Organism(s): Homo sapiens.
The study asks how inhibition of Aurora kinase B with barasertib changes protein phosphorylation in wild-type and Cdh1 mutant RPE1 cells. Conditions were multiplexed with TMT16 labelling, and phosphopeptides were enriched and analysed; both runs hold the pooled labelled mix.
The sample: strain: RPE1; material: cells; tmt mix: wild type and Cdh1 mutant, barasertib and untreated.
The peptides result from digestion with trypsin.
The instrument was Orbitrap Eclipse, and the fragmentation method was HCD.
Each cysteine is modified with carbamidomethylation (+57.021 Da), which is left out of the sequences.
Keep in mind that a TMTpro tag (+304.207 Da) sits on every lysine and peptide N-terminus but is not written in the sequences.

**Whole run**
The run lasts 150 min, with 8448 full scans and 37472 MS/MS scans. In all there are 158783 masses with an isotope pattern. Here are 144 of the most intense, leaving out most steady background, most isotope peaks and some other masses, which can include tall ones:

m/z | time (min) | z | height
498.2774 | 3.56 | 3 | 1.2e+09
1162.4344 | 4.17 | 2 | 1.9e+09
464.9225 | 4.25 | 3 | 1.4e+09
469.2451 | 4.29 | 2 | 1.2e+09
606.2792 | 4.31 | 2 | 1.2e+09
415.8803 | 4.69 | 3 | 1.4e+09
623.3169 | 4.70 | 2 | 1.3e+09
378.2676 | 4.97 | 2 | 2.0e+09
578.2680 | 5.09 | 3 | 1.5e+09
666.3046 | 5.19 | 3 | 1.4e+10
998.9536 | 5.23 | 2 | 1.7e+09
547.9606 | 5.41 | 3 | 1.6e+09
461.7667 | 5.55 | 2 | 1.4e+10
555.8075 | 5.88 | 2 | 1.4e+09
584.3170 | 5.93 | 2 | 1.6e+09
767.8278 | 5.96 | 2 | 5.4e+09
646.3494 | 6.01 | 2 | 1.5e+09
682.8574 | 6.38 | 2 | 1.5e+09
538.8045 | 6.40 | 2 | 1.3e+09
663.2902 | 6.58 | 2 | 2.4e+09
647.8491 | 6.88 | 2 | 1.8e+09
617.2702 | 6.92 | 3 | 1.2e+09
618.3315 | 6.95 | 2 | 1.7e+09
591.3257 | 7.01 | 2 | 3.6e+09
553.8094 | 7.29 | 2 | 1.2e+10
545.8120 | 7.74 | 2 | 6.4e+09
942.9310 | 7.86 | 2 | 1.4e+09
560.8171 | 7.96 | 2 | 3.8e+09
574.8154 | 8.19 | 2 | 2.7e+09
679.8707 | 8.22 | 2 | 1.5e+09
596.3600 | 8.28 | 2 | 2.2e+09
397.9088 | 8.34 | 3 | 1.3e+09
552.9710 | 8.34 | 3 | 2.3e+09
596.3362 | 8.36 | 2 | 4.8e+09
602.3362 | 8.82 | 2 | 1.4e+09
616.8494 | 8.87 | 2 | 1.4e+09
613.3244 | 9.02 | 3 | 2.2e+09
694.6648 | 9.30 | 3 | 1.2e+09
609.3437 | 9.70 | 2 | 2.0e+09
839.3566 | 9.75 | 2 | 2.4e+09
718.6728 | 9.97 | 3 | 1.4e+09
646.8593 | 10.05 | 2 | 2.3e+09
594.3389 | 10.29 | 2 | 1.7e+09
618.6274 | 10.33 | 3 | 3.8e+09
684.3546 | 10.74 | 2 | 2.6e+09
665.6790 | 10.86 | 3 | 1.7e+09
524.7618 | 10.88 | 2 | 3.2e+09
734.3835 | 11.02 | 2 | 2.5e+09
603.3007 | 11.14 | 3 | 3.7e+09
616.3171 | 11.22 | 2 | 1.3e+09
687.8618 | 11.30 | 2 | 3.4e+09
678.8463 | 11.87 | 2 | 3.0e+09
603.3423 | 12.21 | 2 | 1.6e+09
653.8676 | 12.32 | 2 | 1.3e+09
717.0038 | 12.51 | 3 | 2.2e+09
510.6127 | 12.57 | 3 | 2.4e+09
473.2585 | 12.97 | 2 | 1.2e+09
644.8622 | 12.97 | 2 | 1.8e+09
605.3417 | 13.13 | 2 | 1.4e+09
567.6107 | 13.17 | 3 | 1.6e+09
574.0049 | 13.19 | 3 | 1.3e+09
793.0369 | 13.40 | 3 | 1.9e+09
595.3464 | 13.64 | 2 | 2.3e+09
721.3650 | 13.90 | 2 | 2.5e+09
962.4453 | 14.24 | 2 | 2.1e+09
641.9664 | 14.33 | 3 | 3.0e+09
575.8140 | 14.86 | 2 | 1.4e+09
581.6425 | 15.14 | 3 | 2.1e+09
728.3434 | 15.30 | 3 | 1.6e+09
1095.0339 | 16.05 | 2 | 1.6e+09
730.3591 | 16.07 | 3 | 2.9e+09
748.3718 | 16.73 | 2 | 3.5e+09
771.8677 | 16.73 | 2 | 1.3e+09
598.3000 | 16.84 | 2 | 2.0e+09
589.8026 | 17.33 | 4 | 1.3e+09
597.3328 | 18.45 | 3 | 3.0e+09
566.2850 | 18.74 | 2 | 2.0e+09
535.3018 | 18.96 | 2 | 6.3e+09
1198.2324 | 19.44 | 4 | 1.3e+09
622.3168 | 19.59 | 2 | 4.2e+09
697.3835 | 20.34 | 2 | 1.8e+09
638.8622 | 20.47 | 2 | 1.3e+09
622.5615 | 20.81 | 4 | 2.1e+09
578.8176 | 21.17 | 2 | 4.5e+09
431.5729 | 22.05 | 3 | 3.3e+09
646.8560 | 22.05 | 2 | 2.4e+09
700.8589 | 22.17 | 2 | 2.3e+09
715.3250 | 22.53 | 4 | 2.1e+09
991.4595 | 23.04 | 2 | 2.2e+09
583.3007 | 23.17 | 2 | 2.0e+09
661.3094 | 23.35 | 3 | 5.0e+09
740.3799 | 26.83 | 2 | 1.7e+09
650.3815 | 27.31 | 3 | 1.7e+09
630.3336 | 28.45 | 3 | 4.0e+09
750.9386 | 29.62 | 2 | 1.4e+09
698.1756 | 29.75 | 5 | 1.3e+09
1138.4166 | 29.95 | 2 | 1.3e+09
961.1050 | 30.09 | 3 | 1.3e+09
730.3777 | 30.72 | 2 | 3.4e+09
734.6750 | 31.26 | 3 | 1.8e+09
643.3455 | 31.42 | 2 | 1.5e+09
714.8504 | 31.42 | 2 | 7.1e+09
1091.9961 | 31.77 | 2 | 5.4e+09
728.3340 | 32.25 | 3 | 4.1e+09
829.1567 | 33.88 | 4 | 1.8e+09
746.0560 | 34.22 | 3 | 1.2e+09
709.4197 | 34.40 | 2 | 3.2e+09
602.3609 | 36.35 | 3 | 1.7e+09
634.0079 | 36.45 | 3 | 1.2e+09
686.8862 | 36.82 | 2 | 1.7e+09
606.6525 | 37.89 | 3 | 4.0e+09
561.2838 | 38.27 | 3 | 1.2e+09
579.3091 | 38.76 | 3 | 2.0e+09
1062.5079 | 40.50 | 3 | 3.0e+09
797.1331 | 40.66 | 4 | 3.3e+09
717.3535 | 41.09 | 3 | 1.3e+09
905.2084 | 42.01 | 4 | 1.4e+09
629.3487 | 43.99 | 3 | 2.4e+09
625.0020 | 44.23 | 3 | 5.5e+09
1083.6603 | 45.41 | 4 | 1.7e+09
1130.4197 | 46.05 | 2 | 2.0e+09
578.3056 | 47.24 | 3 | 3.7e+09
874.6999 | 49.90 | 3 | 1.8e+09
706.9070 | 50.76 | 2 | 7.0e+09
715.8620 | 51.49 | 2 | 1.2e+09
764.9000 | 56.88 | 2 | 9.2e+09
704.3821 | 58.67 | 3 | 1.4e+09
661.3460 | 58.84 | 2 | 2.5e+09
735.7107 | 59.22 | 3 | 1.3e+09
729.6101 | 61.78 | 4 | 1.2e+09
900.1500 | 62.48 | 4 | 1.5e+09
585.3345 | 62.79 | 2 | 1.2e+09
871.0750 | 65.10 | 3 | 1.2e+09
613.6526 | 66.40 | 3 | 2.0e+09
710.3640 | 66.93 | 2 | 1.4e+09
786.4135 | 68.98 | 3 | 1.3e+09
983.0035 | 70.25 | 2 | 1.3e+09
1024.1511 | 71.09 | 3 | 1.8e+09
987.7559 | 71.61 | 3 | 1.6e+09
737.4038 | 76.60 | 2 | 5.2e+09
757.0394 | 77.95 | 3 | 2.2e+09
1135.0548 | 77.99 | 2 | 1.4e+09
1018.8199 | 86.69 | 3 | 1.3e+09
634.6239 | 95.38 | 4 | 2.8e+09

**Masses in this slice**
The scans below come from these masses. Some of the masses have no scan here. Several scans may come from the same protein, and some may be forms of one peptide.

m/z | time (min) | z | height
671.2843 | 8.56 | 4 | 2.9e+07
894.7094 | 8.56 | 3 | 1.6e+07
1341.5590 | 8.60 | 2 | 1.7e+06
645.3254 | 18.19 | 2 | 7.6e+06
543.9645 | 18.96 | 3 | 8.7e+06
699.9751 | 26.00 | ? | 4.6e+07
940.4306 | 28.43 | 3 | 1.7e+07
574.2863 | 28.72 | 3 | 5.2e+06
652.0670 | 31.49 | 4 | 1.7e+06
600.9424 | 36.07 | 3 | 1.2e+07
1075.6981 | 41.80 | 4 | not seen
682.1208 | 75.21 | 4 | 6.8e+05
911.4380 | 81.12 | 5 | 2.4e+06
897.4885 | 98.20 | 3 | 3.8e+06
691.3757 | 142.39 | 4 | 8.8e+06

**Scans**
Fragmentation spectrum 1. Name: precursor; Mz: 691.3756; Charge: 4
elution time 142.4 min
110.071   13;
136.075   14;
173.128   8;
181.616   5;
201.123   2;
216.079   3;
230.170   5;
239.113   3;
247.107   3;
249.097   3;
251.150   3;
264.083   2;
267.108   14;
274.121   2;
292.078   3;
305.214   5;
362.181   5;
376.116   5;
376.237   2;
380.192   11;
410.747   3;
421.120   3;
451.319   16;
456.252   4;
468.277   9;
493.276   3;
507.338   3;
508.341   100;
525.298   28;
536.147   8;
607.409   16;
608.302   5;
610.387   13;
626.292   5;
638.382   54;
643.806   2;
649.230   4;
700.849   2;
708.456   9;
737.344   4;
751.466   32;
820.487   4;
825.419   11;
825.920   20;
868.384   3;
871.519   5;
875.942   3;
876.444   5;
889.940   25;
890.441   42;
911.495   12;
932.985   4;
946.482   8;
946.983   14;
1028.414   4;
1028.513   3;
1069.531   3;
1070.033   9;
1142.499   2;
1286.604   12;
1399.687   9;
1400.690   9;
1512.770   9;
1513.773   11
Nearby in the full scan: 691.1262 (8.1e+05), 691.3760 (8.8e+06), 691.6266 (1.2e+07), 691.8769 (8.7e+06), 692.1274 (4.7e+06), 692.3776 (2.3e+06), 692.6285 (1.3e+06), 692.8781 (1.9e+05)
Peptide: YGIICMEDLIHEIYTVGK - firm, 99%
Peak assignments:
110.071   13 immonium H;
136.075   14 immonium Y;
173.128   8 TV-CO internal;
181.616   5 unknown;
201.123   2 TV internal;
216.079   3 unknown;
230.170   5 unknown;
239.113   3 HE-CO internal;
247.107   3 unknown;
249.097   3 HE-H2O internal;
251.150   3 IH internal;
264.083   2 CM-CO internal;
267.108   14 HE internal;
274.121   2 IC internal;
292.078   3 CM internal;
305.214   5 tag ion;
362.181   5 IHE-H2O internal;
376.116   5 MED internal;
376.237   2 unknown;
380.192   11 IHE internal;
410.747   3 unknown;
421.120   3 CME internal;
451.319   16 y1;
456.252   4 unknown;
468.277   9 b1;
493.276   3 LIHE internal;
507.338   3 unknown;
508.341   100 y2;
525.298   28 b2;
536.147   8 CMED internal;
607.409   16 y3;
608.302   5 unknown;
610.387   13 a3;
626.292   5 unknown;
638.382   54 b3;
643.806   2 unknown;
649.230   4 unknown;
700.849   2 unknown;
708.456   9 y4;
737.344   4 unknown;
751.466   32 b4;
820.487   4 unknown;
825.419   11 b11²⁺;
825.920   20 b11²⁺+i;
868.384   3 unknown;
871.519   5 y5;
875.942   3 unknown;
876.444   5 unknown;
889.940   25 b12²⁺;
890.441   42 b12²⁺+i;
911.495   12 b5;
932.985   4 unknown;
946.482   8 b13²⁺;
946.983   14 b13²⁺+i;
1028.414   4 unknown;
1028.513   3 unknown;
1069.531   3 b15-H2O²⁺;
1070.033   9 unknown;
1142.499   2 unknown;
1286.604   12 b8;
1399.687   9 b9;
1400.690   9 b9+i;
1512.770   9 b10;
1513.773   11 b10+i

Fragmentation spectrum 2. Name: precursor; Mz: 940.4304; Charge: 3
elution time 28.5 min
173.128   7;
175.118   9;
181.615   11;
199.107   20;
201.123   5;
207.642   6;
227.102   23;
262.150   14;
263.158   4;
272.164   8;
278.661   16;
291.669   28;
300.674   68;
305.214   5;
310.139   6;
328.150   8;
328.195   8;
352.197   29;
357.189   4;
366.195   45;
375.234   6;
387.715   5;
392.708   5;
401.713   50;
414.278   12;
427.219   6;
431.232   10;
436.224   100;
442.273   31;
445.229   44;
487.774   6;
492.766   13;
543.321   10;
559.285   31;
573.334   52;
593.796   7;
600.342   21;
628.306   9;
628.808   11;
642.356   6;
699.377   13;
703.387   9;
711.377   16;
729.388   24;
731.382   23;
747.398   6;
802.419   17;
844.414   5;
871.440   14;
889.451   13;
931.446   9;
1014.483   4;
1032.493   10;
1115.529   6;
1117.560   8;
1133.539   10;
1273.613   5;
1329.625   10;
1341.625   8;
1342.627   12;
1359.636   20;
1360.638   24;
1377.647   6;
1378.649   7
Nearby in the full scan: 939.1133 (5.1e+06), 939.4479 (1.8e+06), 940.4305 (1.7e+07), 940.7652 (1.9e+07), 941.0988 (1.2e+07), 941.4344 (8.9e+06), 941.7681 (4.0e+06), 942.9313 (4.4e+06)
Peptide: HTGMASIDSSAPETTSDSS(ph)PTLSR - good, 95%
Peak assignments:
173.128   7 SI-CO internal;
175.118   9 y1;
181.615   11 unknown;
199.107   20 PT internal;
201.123   5 SI internal;
207.642   6 unknown;
227.102   23 PE internal;
262.150   14 y2;
263.158   4 b2-H2O²⁺;
272.164   8 b2²⁺;
278.661   16 y5-NH3²⁺;
291.669   28 b3-H2O²⁺;
300.674   68 b3²⁺;
305.214   5 tag ion;
310.139   6 PET-H2O internal;
328.150   8 PET internal;
328.195   8 unknown;
352.197   29 unknown;
357.189   4 b4-H2O²⁺;
366.195   45 b4²⁺;
375.234   6 y3;
387.715   5 unknown;
392.708   5 b5-H2O²⁺;
401.713   50 b5²⁺;
414.278   12 a1;
427.219   6 unknown;
431.232   10 unknown;
436.224   100 b6-H2O²⁺;
442.273   31 b1;
445.229   44 b6²⁺;
487.774   6 unknown;
492.766   13 b7-H2O²⁺;
543.321   10 b2;
559.285   31 b8²⁺;
573.334   52 y5;
593.796   7 b9-H2O²⁺;
600.342   21 b3;
628.306   9 unknown;
628.808   11 unknown;
642.356   6 y6-H3PO4;
699.377   13 unknown;
703.387   9 a4;
711.377   16 unknown;
729.388   24 y7-H3PO4;
731.382   23 b4;
747.398   6 unknown;
802.419   17 b5;
844.414   5 y8-H3PO4;
871.440   14 b6-H2O;
889.451   13 b6;
931.446   9 y9-H3PO4;
1014.483   4 unknown;
1032.493   10 y10-H3PO4;
1115.529   6 unknown;
1117.560   8 b8;
1133.539   10 y11-H3PO4;
1273.613   5 b10-H2O;
1329.625   10 unknown;
1341.625   8 unknown;
1342.627   12 unknown;
1359.636   20 y13-H3PO4;
1360.638   24 y13-H3PO4+i;
1377.647   6 unknown;
1378.649   7 unknown

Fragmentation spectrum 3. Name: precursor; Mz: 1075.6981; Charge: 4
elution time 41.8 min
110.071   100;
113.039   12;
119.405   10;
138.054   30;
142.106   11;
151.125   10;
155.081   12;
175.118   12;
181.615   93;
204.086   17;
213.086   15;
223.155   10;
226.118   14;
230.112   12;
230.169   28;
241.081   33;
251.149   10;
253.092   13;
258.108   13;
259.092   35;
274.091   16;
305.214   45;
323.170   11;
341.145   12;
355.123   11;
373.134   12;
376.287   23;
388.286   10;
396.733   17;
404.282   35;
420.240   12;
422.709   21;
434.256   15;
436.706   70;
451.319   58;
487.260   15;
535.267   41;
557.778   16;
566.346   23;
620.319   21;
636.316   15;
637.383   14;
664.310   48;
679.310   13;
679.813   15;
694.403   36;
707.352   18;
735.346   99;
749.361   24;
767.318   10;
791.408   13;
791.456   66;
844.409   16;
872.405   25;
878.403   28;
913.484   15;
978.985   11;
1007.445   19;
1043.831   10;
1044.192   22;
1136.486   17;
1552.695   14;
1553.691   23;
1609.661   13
Peptide: DDEAHLQEDQGEEECFHDCS(ph)ASFEEEPGADK isolated at M+1 - tentative, 45%; DDEAHLQEDQGEEECFHDCSAS(ph)FEEEPGADK isolated at M+1 - tentative, 45%
Localization is not certain.
Peak assignments (top candidate):
110.071   100 immonium H;
113.039   12 unknown;
119.405   10 unknown;
138.054   30 unknown;
142.106   11 unknown;
151.125   10 unknown;
155.081   12 PG internal;
175.118   12 unknown;
181.615   93 unknown;
204.086   17 unknown;
213.086   15 unknown;
223.155   10 HL-CO internal;
226.118   14 PGA internal;
230.112   12 QE-CO internal;
230.169   28 unknown;
241.081   33 EE-H2O internal;
251.149   10 HL internal;
253.092   13 HD internal;
258.108   13 QE internal;
259.092   35 EE internal;
274.091   16 unknown;
305.214   45 tag ion;
323.170   11 unknown;
341.145   12 PGAD internal;
355.123   11 QED-H2O internal;
373.134   12 QED internal;
376.287   23 unknown;
388.286   10 unknown;
396.733   17 unknown;
404.282   35 unknown;
420.240   12 b1;
422.709   21 unknown;
434.256   15 unknown;
436.706   70 b5²⁺;
451.319   58 y1;
487.260   15 unknown;
535.267   41 b2;
557.778   16 unknown;
566.346   23 y2;
620.319   21 unknown;
636.316   15 a3;
637.383   14 y3;
664.310   48 b3;
679.310   13 b9²⁺;
679.813   15 b9²⁺+i;
694.403   36 y4;
707.352   18 a4;
735.346   99 b4;
749.361   24 unknown;
767.318   10 unknown;
791.408   13 unknown;
791.456   66 y5;
844.409   16 a5;
872.405   25 b5;
878.403   28 unknown;
913.484   15 unknown;
978.985   11 unknown;
1007.445   19 unknown;
1043.831   10 unknown;
1044.192   22 unknown;
1136.486   17 y17-H3PO4²⁺;
1552.695   14 unknown;
1553.691   23 unknown;
1609.661   13 unknown

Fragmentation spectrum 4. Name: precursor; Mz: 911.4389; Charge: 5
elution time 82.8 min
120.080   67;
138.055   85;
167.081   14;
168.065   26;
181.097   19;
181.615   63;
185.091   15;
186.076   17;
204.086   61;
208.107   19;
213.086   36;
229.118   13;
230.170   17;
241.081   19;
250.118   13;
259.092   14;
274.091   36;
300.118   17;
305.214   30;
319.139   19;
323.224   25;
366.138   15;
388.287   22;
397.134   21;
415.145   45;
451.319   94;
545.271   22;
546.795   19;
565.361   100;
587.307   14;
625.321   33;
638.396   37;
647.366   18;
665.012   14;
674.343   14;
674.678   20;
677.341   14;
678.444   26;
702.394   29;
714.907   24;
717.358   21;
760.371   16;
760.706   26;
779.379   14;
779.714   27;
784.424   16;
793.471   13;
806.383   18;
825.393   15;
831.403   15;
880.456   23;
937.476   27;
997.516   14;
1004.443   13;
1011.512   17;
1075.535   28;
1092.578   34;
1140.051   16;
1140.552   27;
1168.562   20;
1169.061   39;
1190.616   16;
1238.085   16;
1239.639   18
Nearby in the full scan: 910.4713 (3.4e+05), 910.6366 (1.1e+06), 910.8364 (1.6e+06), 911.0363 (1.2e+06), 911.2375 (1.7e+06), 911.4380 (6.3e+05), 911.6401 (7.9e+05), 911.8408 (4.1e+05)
Peptide: no confident match

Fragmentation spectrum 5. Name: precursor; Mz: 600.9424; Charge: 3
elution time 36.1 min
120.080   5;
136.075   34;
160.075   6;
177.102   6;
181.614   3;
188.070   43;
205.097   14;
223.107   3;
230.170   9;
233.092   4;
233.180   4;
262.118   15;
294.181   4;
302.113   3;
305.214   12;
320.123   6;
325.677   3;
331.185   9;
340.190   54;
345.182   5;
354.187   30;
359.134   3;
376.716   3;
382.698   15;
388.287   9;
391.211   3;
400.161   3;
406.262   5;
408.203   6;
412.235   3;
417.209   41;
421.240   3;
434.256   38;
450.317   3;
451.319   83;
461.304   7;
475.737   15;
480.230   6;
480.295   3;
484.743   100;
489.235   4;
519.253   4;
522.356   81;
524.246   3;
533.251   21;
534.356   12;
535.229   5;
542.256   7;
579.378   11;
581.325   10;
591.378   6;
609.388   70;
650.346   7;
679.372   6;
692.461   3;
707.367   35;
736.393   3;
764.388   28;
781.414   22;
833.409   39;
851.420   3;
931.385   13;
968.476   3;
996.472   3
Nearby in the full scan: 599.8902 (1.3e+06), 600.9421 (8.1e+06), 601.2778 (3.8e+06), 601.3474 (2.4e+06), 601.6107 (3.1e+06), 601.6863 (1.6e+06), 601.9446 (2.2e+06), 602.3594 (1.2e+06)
Peptide: EFS(ph)GGS(ph)YSAK - fair, 65%; EFS(ph)GGSY(ph)SAK - speculative, 25%; EFS(ph)GGSYS(ph)AK - speculative, 5%
Localization is not certain.
Peak assignments (top candidate):
120.080   5 immonium F;
136.075   34 immonium Y;
160.075   6 unknown;
177.102   6 unknown;
181.614   3 unknown;
188.070   43 unknown;
205.097   14 unknown;
223.107   3 unknown;
230.170   9 unknown;
233.092   4 unknown;
233.180   4 unknown;
262.118   15 unknown;
294.181   4 unknown;
302.113   3 unknown;
305.214   12 tag ion;
320.123   6 unknown;
325.677   3 unknown;
331.185   9 unknown;
340.190   54 unknown;
345.182   5 unknown;
354.187   30 unknown;
359.134   3 unknown;
376.716   3 unknown;
382.698   15 unknown;
388.287   9 unknown;
391.211   3 unknown;
400.161   3 unknown;
406.262   5 a1;
408.203   6 unknown;
412.235   3 unknown;
417.209   41 unknown;
421.240   3 y5-H3PO4²⁺;
434.256   38 b1;
450.317   3 unknown;
451.319   83 y1;
461.304   7 unknown;
475.737   15 unknown;
480.230   6 unknown;
480.295   3 unknown;
484.743   100 unknown;
489.235   4 unknown;
519.253   4 unknown;
522.356   81 y2;
524.246   3 unknown;
533.251   21 unknown;
534.356   12 unknown;
535.229   5 unknown;
542.256   7 unknown;
579.378   11 unknown;
581.325   10 b2;
591.378   6 y3-H2O;
609.388   70 y3;
650.346   7 b3-H3PO4;
679.372   6 unknown;
692.461   3 unknown;
707.367   35 b4-H3PO4;
736.393   3 unknown;
764.388   28 b5-H3PO4;
781.414   22 unknown;
833.409   39 unknown;
851.420   3 unknown;
931.385   13 b6-H3PO4;
968.476   3 unknown;
996.472   3 y6

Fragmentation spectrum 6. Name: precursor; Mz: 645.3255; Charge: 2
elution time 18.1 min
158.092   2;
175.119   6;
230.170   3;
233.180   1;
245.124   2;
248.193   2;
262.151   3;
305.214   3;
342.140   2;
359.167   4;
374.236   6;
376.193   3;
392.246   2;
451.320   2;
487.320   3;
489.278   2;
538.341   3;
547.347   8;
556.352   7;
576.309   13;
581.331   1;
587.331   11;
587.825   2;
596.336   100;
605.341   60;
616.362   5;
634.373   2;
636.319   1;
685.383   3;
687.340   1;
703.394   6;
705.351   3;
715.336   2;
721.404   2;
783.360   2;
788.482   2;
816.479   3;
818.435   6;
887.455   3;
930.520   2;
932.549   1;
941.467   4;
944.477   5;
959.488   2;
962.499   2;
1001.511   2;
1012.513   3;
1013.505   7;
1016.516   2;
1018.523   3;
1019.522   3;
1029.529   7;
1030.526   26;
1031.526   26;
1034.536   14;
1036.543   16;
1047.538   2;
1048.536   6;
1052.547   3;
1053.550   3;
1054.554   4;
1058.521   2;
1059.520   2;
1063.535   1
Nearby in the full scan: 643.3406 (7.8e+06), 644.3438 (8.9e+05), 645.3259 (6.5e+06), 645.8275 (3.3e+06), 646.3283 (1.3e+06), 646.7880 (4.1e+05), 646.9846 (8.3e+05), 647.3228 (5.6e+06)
Peptide: S(ph)LESINSR - firm, 99%
Peak assignments:
158.092   2 y1-NH3;
175.119   6 y1;
230.170   3 unknown;
233.180   1 unknown;
245.124   2 y2-NH3;
248.193   2 unknown;
262.151   3 y2;
305.214   3 tag ion;
342.140   2 unknown;
359.167   4 y3-NH3;
374.236   6 unknown;
376.193   3 y3;
392.246   2 unknown;
451.320   2 unknown;
487.320   3 b2-H3PO4;
489.278   2 y4;
538.341   3 unknown;
547.347   8 unknown;
556.352   7 unknown;
576.309   13 y5;
581.331   1 unknown;
587.331   11 unknown;
587.825   2 unknown;
596.336   100 precursor-H3PO4²⁺;
605.341   60 unknown;
616.362   5 b3-H3PO4;
634.373   2 unknown;
636.319   1 precursor-H2O²⁺;
685.383   3 unknown;
687.340   1 y6-H2O;
703.394   6 b4-H3PO4;
705.351   3 y6;
715.336   2 unknown;
721.404   2 unknown;
783.360   2 b4-H2O;
788.482   2 unknown;
816.479   3 b5-H3PO4;
818.435   6 y7;
887.455   3 unknown;
930.520   2 b6-H3PO4;
932.549   1 unknown;
941.467   4 unknown;
944.477   5 unknown;
959.488   2 unknown;
962.499   2 unknown;
1001.511   2 unknown;
1012.513   3 unknown;
1013.505   7 unknown;
1016.516   2 unknown;
1018.523   3 unknown;
1019.522   3 unknown;
1029.529   7 unknown;
1030.526   26 unknown;
1031.526   26 unknown;
1034.536   14 unknown;
1036.543   16 unknown;
1047.538   2 unknown;
1048.536   6 unknown;
1052.547   3 unknown;
1053.550   3 unknown;
1054.554   4 unknown;
1058.521   2 unknown;
1059.520   2 unknown;
1063.535   1 unknown

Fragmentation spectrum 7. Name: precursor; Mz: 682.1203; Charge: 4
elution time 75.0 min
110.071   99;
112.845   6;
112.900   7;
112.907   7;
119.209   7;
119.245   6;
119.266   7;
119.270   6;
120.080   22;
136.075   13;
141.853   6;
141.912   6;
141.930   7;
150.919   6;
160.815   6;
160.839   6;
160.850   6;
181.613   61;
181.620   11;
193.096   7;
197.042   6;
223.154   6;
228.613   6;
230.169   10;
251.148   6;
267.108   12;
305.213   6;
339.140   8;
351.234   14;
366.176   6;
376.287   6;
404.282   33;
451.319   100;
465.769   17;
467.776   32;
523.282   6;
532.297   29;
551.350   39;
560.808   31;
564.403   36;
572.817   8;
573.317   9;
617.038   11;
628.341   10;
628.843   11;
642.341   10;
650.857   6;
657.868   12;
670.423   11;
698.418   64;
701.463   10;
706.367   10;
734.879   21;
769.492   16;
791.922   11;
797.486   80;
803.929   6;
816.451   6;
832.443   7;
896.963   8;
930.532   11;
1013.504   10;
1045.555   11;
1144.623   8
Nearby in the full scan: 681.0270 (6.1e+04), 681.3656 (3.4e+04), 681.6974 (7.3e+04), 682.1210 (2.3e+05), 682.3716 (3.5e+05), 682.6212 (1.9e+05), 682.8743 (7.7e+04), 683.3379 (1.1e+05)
Peptide: VFFVHEGYQGLVDGGDHIK - firm, 99%
Peak assignments:
110.071   99 immonium H;
112.845   6 unknown;
112.900   7 unknown;
112.907   7 unknown;
119.209   7 unknown;
119.245   6 unknown;
119.266   7 unknown;
119.270   6 unknown;
120.080   22 immonium F;
136.075   13 immonium Y;
141.853   6 unknown;
141.912   6 unknown;
141.930   7 unknown;
150.919   6 unknown;
160.815   6 unknown;
160.839   6 unknown;
160.850   6 unknown;
181.613   61 unknown;
181.620   11 unknown;
193.096   7 unknown;
197.042   6 unknown;
223.154   6 HI-CO internal;
228.613   6 unknown;
230.169   10 unknown;
251.148   6 HI internal;
267.108   12 HE internal;
305.213   6 tag ion;
339.140   8 unknown;
351.234   14 y3²⁺;
366.176   6 VHE internal;
376.287   6 a1;
404.282   33 b1;
451.319   100 y1;
465.769   17 y6²⁺;
467.776   32 b5²⁺;
523.282   6 y7²⁺;
532.297   29 b6²⁺;
551.350   39 b2;
560.808   31 b7²⁺;
564.403   36 y2;
572.817   8 y8²⁺;
573.317   9 y8²⁺+i;
617.038   11 unknown;
628.341   10 unknown;
628.843   11 unknown;
642.341   10 b8²⁺;
650.857   6 unknown;
657.868   12 y10²⁺;
670.423   11 a3;
698.418   64 b3;
701.463   10 y3;
706.367   10 b9²⁺;
734.879   21 b10²⁺;
769.492   16 a4;
791.922   11 unknown;
797.486   80 b4;
803.929   6 unknown;
816.451   6 unknown;
832.443   7 b12-NH3²⁺;
896.963   8 unknown;
930.532   11 y6;
1013.504   10 unknown;
1045.555   11 y7;
1144.623   8 y8

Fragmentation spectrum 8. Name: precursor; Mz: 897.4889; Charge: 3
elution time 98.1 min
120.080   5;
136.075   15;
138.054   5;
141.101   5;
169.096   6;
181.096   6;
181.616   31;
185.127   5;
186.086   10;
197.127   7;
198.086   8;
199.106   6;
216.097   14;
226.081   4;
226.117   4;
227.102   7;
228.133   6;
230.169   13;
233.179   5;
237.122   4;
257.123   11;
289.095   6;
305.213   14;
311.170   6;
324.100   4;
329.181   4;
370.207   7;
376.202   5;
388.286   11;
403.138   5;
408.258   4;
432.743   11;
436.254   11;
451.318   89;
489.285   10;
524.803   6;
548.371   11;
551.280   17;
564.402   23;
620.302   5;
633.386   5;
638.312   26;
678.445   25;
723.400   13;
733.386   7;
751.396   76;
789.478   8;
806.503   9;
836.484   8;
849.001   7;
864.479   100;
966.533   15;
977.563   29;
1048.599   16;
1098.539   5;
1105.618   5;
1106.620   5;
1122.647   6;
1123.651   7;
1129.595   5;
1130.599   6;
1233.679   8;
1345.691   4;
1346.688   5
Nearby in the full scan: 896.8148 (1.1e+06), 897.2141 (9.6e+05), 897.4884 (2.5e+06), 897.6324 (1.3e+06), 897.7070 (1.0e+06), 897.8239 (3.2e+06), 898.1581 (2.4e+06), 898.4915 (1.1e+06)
Peptide: MDSLLIAGQINTYCQNIK - firm, 99%
Peak assignments:
120.080   5 unknown;
136.075   15 immonium Y;
138.054   5 unknown;
141.101   5 unknown;
169.096   6 unknown;
181.096   6 unknown;
181.616   31 unknown;
185.127   5 IA internal;
186.086   10 GQ internal;
197.127   7 unknown;
198.086   8 NT-H2O internal;
199.106   6 unknown;
216.097   14 NT internal;
226.081   4 unknown;
226.117   4 unknown;
227.102   7 unknown;
228.133   6 IN internal;
230.169   13 unknown;
233.179   5 unknown;
237.122   4 unknown;
257.123   11 AGQ internal;
289.095   6 CQ internal;
305.213   14 tag ion;
311.170   6 INT-H2O internal;
324.100   4 YC internal;
329.181   4 INT internal;
370.207   7 IAGQ internal;
376.202   5 unknown;
388.286   11 unknown;
403.138   5 CQN internal;
408.258   4 a1;
432.743   11 unknown;
436.254   11 b1;
451.318   89 y1;
489.285   10 unknown;
524.803   6 unknown;
548.371   11 unknown;
551.280   17 b2;
564.402   23 y2;
620.302   5 b3-H2O;
633.386   5 unknown;
638.312   26 b3;
678.445   25 y3;
723.400   13 a4;
733.386   7 b4-H2O;
751.396   76 b4;
789.478   8 y4-NH3;
806.503   9 y4;
836.484   8 a5;
849.001   7 unknown;
864.479   100 b5;
966.533   15 y5;
977.563   29 b6;
1048.599   16 b7;
1098.539   5 unknown;
1105.618   5 b8;
1106.620   5 b8+i;
1122.647   6 unknown;
1123.651   7 unknown;
1129.595   5 y6;
1130.599   6 y6+i;
1233.679   8 b9;
1345.691   4 unknown;
1346.688   5 unknown

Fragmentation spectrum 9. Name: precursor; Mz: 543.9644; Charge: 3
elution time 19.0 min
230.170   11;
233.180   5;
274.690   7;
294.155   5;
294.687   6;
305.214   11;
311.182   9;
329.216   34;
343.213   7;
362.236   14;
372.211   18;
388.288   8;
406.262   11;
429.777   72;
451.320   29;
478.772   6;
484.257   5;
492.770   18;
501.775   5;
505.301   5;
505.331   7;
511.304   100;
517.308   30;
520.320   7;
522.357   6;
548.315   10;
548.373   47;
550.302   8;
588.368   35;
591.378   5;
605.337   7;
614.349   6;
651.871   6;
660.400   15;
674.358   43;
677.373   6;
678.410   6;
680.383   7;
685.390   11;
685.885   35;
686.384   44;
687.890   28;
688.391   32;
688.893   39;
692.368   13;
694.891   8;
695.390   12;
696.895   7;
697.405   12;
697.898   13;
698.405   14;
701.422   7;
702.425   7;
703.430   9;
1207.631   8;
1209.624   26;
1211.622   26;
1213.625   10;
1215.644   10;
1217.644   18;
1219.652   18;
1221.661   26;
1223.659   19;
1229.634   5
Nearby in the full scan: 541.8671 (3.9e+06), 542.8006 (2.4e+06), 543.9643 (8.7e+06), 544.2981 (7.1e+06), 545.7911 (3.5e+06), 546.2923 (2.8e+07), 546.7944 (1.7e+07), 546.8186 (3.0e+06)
Peptide: GWGS(ph)PGRPK - firm, 99%
Peak assignments:
230.170   11 unknown;
233.180   5 unknown;
274.690   7 y2²⁺;
294.155   5 unknown;
294.687   6 unknown;
305.214   11 tag ion;
311.182   9 PGR internal;
329.216   34 unknown;
343.213   7 unknown;
362.236   14 b1;
372.211   18 unknown;
388.288   8 unknown;
406.262   11 unknown;
429.777   72 y5²⁺;
451.320   29 y1;
478.772   6 unknown;
484.257   5 unknown;
492.770   18 b7-H3PO4²⁺;
501.775   5 unknown;
505.301   5 unknown;
505.331   7 unknown;
511.304   100 precursor-H3PO4³⁺;
517.308   30 unknown;
520.320   7 a2;
522.357   6 unknown;
548.315   10 b2;
548.373   47 y2;
550.302   8 unknown;
588.368   35 unknown;
591.378   5 unknown;
605.337   7 b3;
614.349   6 unknown;
651.871   6 unknown;
660.400   15 unknown;
674.358   43 b4-H3PO4;
677.373   6 unknown;
678.410   6 unknown;
680.383   7 unknown;
685.390   11 unknown;
685.885   35 unknown;
686.384   44 unknown;
687.890   28 unknown;
688.391   32 unknown;
688.893   39 unknown;
692.368   13 unknown;
694.891   8 unknown;
695.390   12 unknown;
696.895   7 unknown;
697.405   12 unknown;
697.898   13 unknown;
698.405   14 unknown;
701.422   7 unknown;
702.425   7 unknown;
703.430   9 unknown;
1207.631   8 unknown;
1209.624   26 unknown;
1211.622   26 unknown;
1213.625   10 unknown;
1215.644   10 unknown;
1217.644   18 unknown;
1219.652   18 unknown;
1221.661   26 unknown;
1223.659   19 unknown;
1229.634   5 unknown

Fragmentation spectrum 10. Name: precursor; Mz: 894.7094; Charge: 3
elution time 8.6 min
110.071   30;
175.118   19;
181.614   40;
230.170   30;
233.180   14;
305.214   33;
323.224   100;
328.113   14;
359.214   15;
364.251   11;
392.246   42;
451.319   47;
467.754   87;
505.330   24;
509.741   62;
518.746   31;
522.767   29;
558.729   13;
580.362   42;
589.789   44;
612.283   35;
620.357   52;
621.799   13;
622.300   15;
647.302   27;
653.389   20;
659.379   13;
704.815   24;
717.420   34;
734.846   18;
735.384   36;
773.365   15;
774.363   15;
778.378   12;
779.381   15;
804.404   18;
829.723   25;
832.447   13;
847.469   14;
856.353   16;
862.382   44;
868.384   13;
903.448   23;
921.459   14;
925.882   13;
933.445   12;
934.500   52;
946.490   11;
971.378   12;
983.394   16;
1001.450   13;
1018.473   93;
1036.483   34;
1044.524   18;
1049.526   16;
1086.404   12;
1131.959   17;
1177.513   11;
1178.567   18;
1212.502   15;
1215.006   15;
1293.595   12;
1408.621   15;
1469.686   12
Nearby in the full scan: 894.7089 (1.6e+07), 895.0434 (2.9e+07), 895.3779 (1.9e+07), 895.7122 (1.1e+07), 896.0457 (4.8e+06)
Peptide: RES(ph)EDDPES(ph)EPDDHEK - firm, 99%
Peak assignments:
110.071   30 immonium H;
175.118   19 unknown;
181.614   40 unknown;
230.170   30 unknown;
233.180   14 unknown;
305.214   33 tag ion;
323.224   100 unknown;
328.113   14 DDP internal;
359.214   15 y3²⁺;
364.251   11 unknown;
392.246   42 unknown;
451.319   47 y1;
467.754   87 unknown;
505.330   24 unknown;
509.741   62 b6-H3PO4²⁺;
518.746   31 unknown;
522.767   29 y6²⁺;
558.729   13 b6²⁺;
580.362   42 y2;
589.789   44 unknown;
612.283   35 unknown;
620.357   52 unknown;
621.799   13 y8-H3PO4²⁺;
622.300   15 y8-H3PO4²⁺+i;
647.302   27 unknown;
653.389   20 unknown;
659.379   13 b3-H3PO4;
704.815   24 unknown;
717.420   34 y3;
734.846   18 y10-H3PO4²⁺;
735.384   36 unknown;
773.365   15 unknown;
774.363   15 unknown;
778.378   12 unknown;
779.381   15 unknown;
804.404   18 unknown;
829.723   25 unknown;
832.447   13 y4;
847.469   14 unknown;
856.353   16 unknown;
862.382   44 unknown;
868.384   13 b4-H2O;
903.448   23 b5-H3PO4;
921.459   14 unknown;
925.882   13 unknown;
933.445   12 unknown;
934.500   52 unknown;
946.490   11 unknown;
971.378   12 unknown;
983.394   16 unknown;
1001.450   13 unknown;
1018.473   93 b6-H3PO4;
1036.483   34 unknown;
1044.524   18 y6;
1049.526   16 unknown;
1086.404   12 unknown;
1131.959   17 unknown;
1177.513   11 unknown;
1178.567   18 unknown;
1212.502   15 unknown;
1215.006   15 unknown;
1293.595   12 unknown;
1408.621   15 unknown;
1469.686   12 unknown

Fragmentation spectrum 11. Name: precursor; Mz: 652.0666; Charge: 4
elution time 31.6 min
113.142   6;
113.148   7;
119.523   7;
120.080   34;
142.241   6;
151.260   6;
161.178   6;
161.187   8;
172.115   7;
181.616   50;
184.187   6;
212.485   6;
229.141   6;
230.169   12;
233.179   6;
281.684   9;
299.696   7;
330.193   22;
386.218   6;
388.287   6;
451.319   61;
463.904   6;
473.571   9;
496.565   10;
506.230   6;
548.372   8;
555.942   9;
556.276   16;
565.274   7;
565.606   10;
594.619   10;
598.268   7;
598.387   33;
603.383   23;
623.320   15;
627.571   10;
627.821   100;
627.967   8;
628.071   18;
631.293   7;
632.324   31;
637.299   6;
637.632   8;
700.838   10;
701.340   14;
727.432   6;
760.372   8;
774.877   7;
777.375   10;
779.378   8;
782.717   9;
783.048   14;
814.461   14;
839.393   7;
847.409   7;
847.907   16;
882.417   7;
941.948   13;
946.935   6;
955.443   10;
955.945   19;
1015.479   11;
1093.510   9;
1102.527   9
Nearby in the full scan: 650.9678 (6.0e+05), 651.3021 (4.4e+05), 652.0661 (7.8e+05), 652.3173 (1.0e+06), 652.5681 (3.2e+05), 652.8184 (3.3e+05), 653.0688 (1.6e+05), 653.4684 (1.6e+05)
Peptide: RES(ph)QSEREEFESEFK - good, 85%; another sequence or form - speculative, 15%
Peak assignments:
113.142   6 unknown;
113.148   7 unknown;
119.523   7 unknown;
120.080   34 immonium F;
142.241   6 unknown;
151.260   6 unknown;
161.178   6 unknown;
161.187   8 unknown;
172.115   7 unknown;
181.616   50 unknown;
184.187   6 unknown;
212.485   6 unknown;
229.141   6 unknown;
230.169   12 unknown;
233.179   6 unknown;
281.684   9 unknown;
299.696   7 y2²⁺;
330.193   22 b3-H3PO4²⁺;
386.218   6 unknown;
388.287   6 unknown;
451.319   61 y1;
463.904   6 unknown;
473.571   9 unknown;
496.565   10 unknown;
506.230   6 unknown;
548.372   8 unknown;
555.942   9 unknown;
556.276   16 unknown;
565.274   7 unknown;
565.606   10 unknown;
594.619   10 unknown;
598.268   7 unknown;
598.387   33 y2;
603.383   23 unknown;
623.320   15 unknown;
627.571   10 precursor-H3PO4⁴⁺;
627.821   100 unknown;
627.967   8 unknown;
628.071   18 unknown;
631.293   7 unknown;
632.324   31 unknown;
637.299   6 unknown;
637.632   8 unknown;
700.838   10 unknown;
701.340   14 unknown;
727.432   6 y3;
760.372   8 unknown;
774.877   7 unknown;
777.375   10 unknown;
779.378   8 unknown;
782.717   9 unknown;
783.048   14 unknown;
814.461   14 y4;
839.393   7 unknown;
847.409   7 b11-H3PO4²⁺;
847.907   16 unknown;
882.417   7 unknown;
941.948   13 unknown;
946.935   6 unknown;
955.443   10 b13-H3PO4²⁺;
955.945   19 b13-H3PO4²⁺+i;
1015.479   11 unknown;
1093.510   9 unknown;
1102.527   9 unknown

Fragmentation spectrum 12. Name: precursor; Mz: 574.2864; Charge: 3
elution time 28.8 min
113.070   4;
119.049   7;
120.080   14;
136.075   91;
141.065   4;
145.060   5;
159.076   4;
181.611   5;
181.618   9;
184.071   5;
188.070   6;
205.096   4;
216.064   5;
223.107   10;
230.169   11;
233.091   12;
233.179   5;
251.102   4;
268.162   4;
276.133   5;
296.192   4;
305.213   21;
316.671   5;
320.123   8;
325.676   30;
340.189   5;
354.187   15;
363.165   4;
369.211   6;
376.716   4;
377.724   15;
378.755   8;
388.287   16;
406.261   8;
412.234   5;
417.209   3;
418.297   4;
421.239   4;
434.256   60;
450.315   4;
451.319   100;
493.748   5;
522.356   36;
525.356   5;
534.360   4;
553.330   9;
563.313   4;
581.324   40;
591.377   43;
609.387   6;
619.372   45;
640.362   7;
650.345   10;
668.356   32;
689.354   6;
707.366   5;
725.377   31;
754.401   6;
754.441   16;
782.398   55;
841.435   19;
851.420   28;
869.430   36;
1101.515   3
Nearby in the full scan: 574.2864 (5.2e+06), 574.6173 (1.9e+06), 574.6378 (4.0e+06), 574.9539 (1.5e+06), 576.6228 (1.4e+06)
Peptide: EFSGGSYS(ph)AK - firm, 99%
Peak assignments:
113.070   4 unknown;
119.049   7 unknown;
120.080   14 immonium F;
136.075   91 immonium Y;
141.065   4 unknown;
145.060   5 SG internal;
159.076   4 unknown;
181.611   5 unknown;
181.618   9 unknown;
184.071   5 unknown;
188.070   6 unknown;
205.096   4 unknown;
216.064   5 unknown;
223.107   10 SY-CO internal;
230.169   11 unknown;
233.091   12 SY-H2O internal;
233.179   5 unknown;
251.102   4 SY internal;
268.162   4 unknown;
276.133   5 unknown;
296.192   4 y3-H3PO4²⁺;
305.213   21 tag ion;
316.671   5 unknown;
320.123   8 unknown;
325.676   30 unknown;
340.189   5 unknown;
354.187   15 unknown;
363.165   4 unknown;
369.211   6 unknown;
376.716   4 unknown;
377.724   15 y4-H3PO4²⁺;
378.755   8 unknown;
388.287   16 unknown;
406.261   8 a1;
412.234   5 unknown;
417.209   3 unknown;
418.297   4 unknown;
421.239   4 y5-H3PO4²⁺;
434.256   60 b1;
450.315   4 unknown;
451.319   100 y1;
493.748   5 unknown;
522.356   36 y2;
525.356   5 unknown;
534.360   4 unknown;
553.330   9 a2;
563.313   4 b2-H2O;
581.324   40 b2;
591.377   43 y3-H3PO4;
609.387   6 unknown;
619.372   45 unknown;
640.362   7 a3;
650.345   10 b3-H2O;
668.356   32 b3;
689.354   6 y3;
707.366   5 b4-H2O;
725.377   31 b4;
754.401   6 a5;
754.441   16 y4-H3PO4;
782.398   55 b5;
841.435   19 a6;
851.420   28 b6-H2O;
869.430   36 b6;
1101.515   3 b8-H3PO4

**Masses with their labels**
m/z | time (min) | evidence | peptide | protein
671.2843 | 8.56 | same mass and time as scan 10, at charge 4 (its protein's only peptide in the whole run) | RES(ph)EDDPES(ph)EPDDHEK | GCFC2 (rests on one peptide)
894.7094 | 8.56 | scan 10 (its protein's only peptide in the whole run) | RES(ph)EDDPES(ph)EPDDHEK | GCFC2 (rests on one peptide)
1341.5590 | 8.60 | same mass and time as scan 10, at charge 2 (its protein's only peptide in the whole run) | RES(ph)EDDPES(ph)EPDDHEK | GCFC2 (rests on one peptide)
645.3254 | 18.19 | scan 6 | S(ph)LESINSR | RPL30
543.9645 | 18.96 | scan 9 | GWGS(ph)PGRPK | ZSWIM8
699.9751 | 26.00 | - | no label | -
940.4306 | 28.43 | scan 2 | HTGMASIDSSAPETTSDSS(ph)PTLSR | ZSWIM8
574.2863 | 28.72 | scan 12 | EFSGGSYS(ph)AK | CDC42BPA
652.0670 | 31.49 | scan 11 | RES(ph)QSEREEFESEFK | CDC42BPA
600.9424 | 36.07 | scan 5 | EFS(ph)GGS(ph)YSAK (site uncertain) | CDC42BPA
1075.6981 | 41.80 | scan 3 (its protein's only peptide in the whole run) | DDEAHLQEDQGEEECFHDCS(ph)ASFEEEPGADK isolated at M+1 (site uncertain) | TTC1 (rests on one peptide)
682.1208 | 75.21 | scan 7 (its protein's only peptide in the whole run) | VFFVHEGYQGLVDGGDHIK | PFKM (rests on one peptide)
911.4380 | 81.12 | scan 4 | no label | -
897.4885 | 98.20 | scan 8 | MDSLLIAGQINTYCQNIK | EIF3H
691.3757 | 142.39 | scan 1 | YGIICMEDLIHEIYTVGK | RPL7

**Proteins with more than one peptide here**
- Scans 2 and 9: 2 peptides of Zinc finger SWIM domain-containing protein 8 (ZSWIM8, A7E2V4). These scans cover residues 1127-1135 and 1138-1161 of its 1837 residues.
- Scans 5, 11 and 12: 2 peptides of Serine/threonine-protein kinase MRCK alpha (CDC42BPA, Q5VT25). These scans cover residues 748-762 and 1649-1658 of its 1732 residues.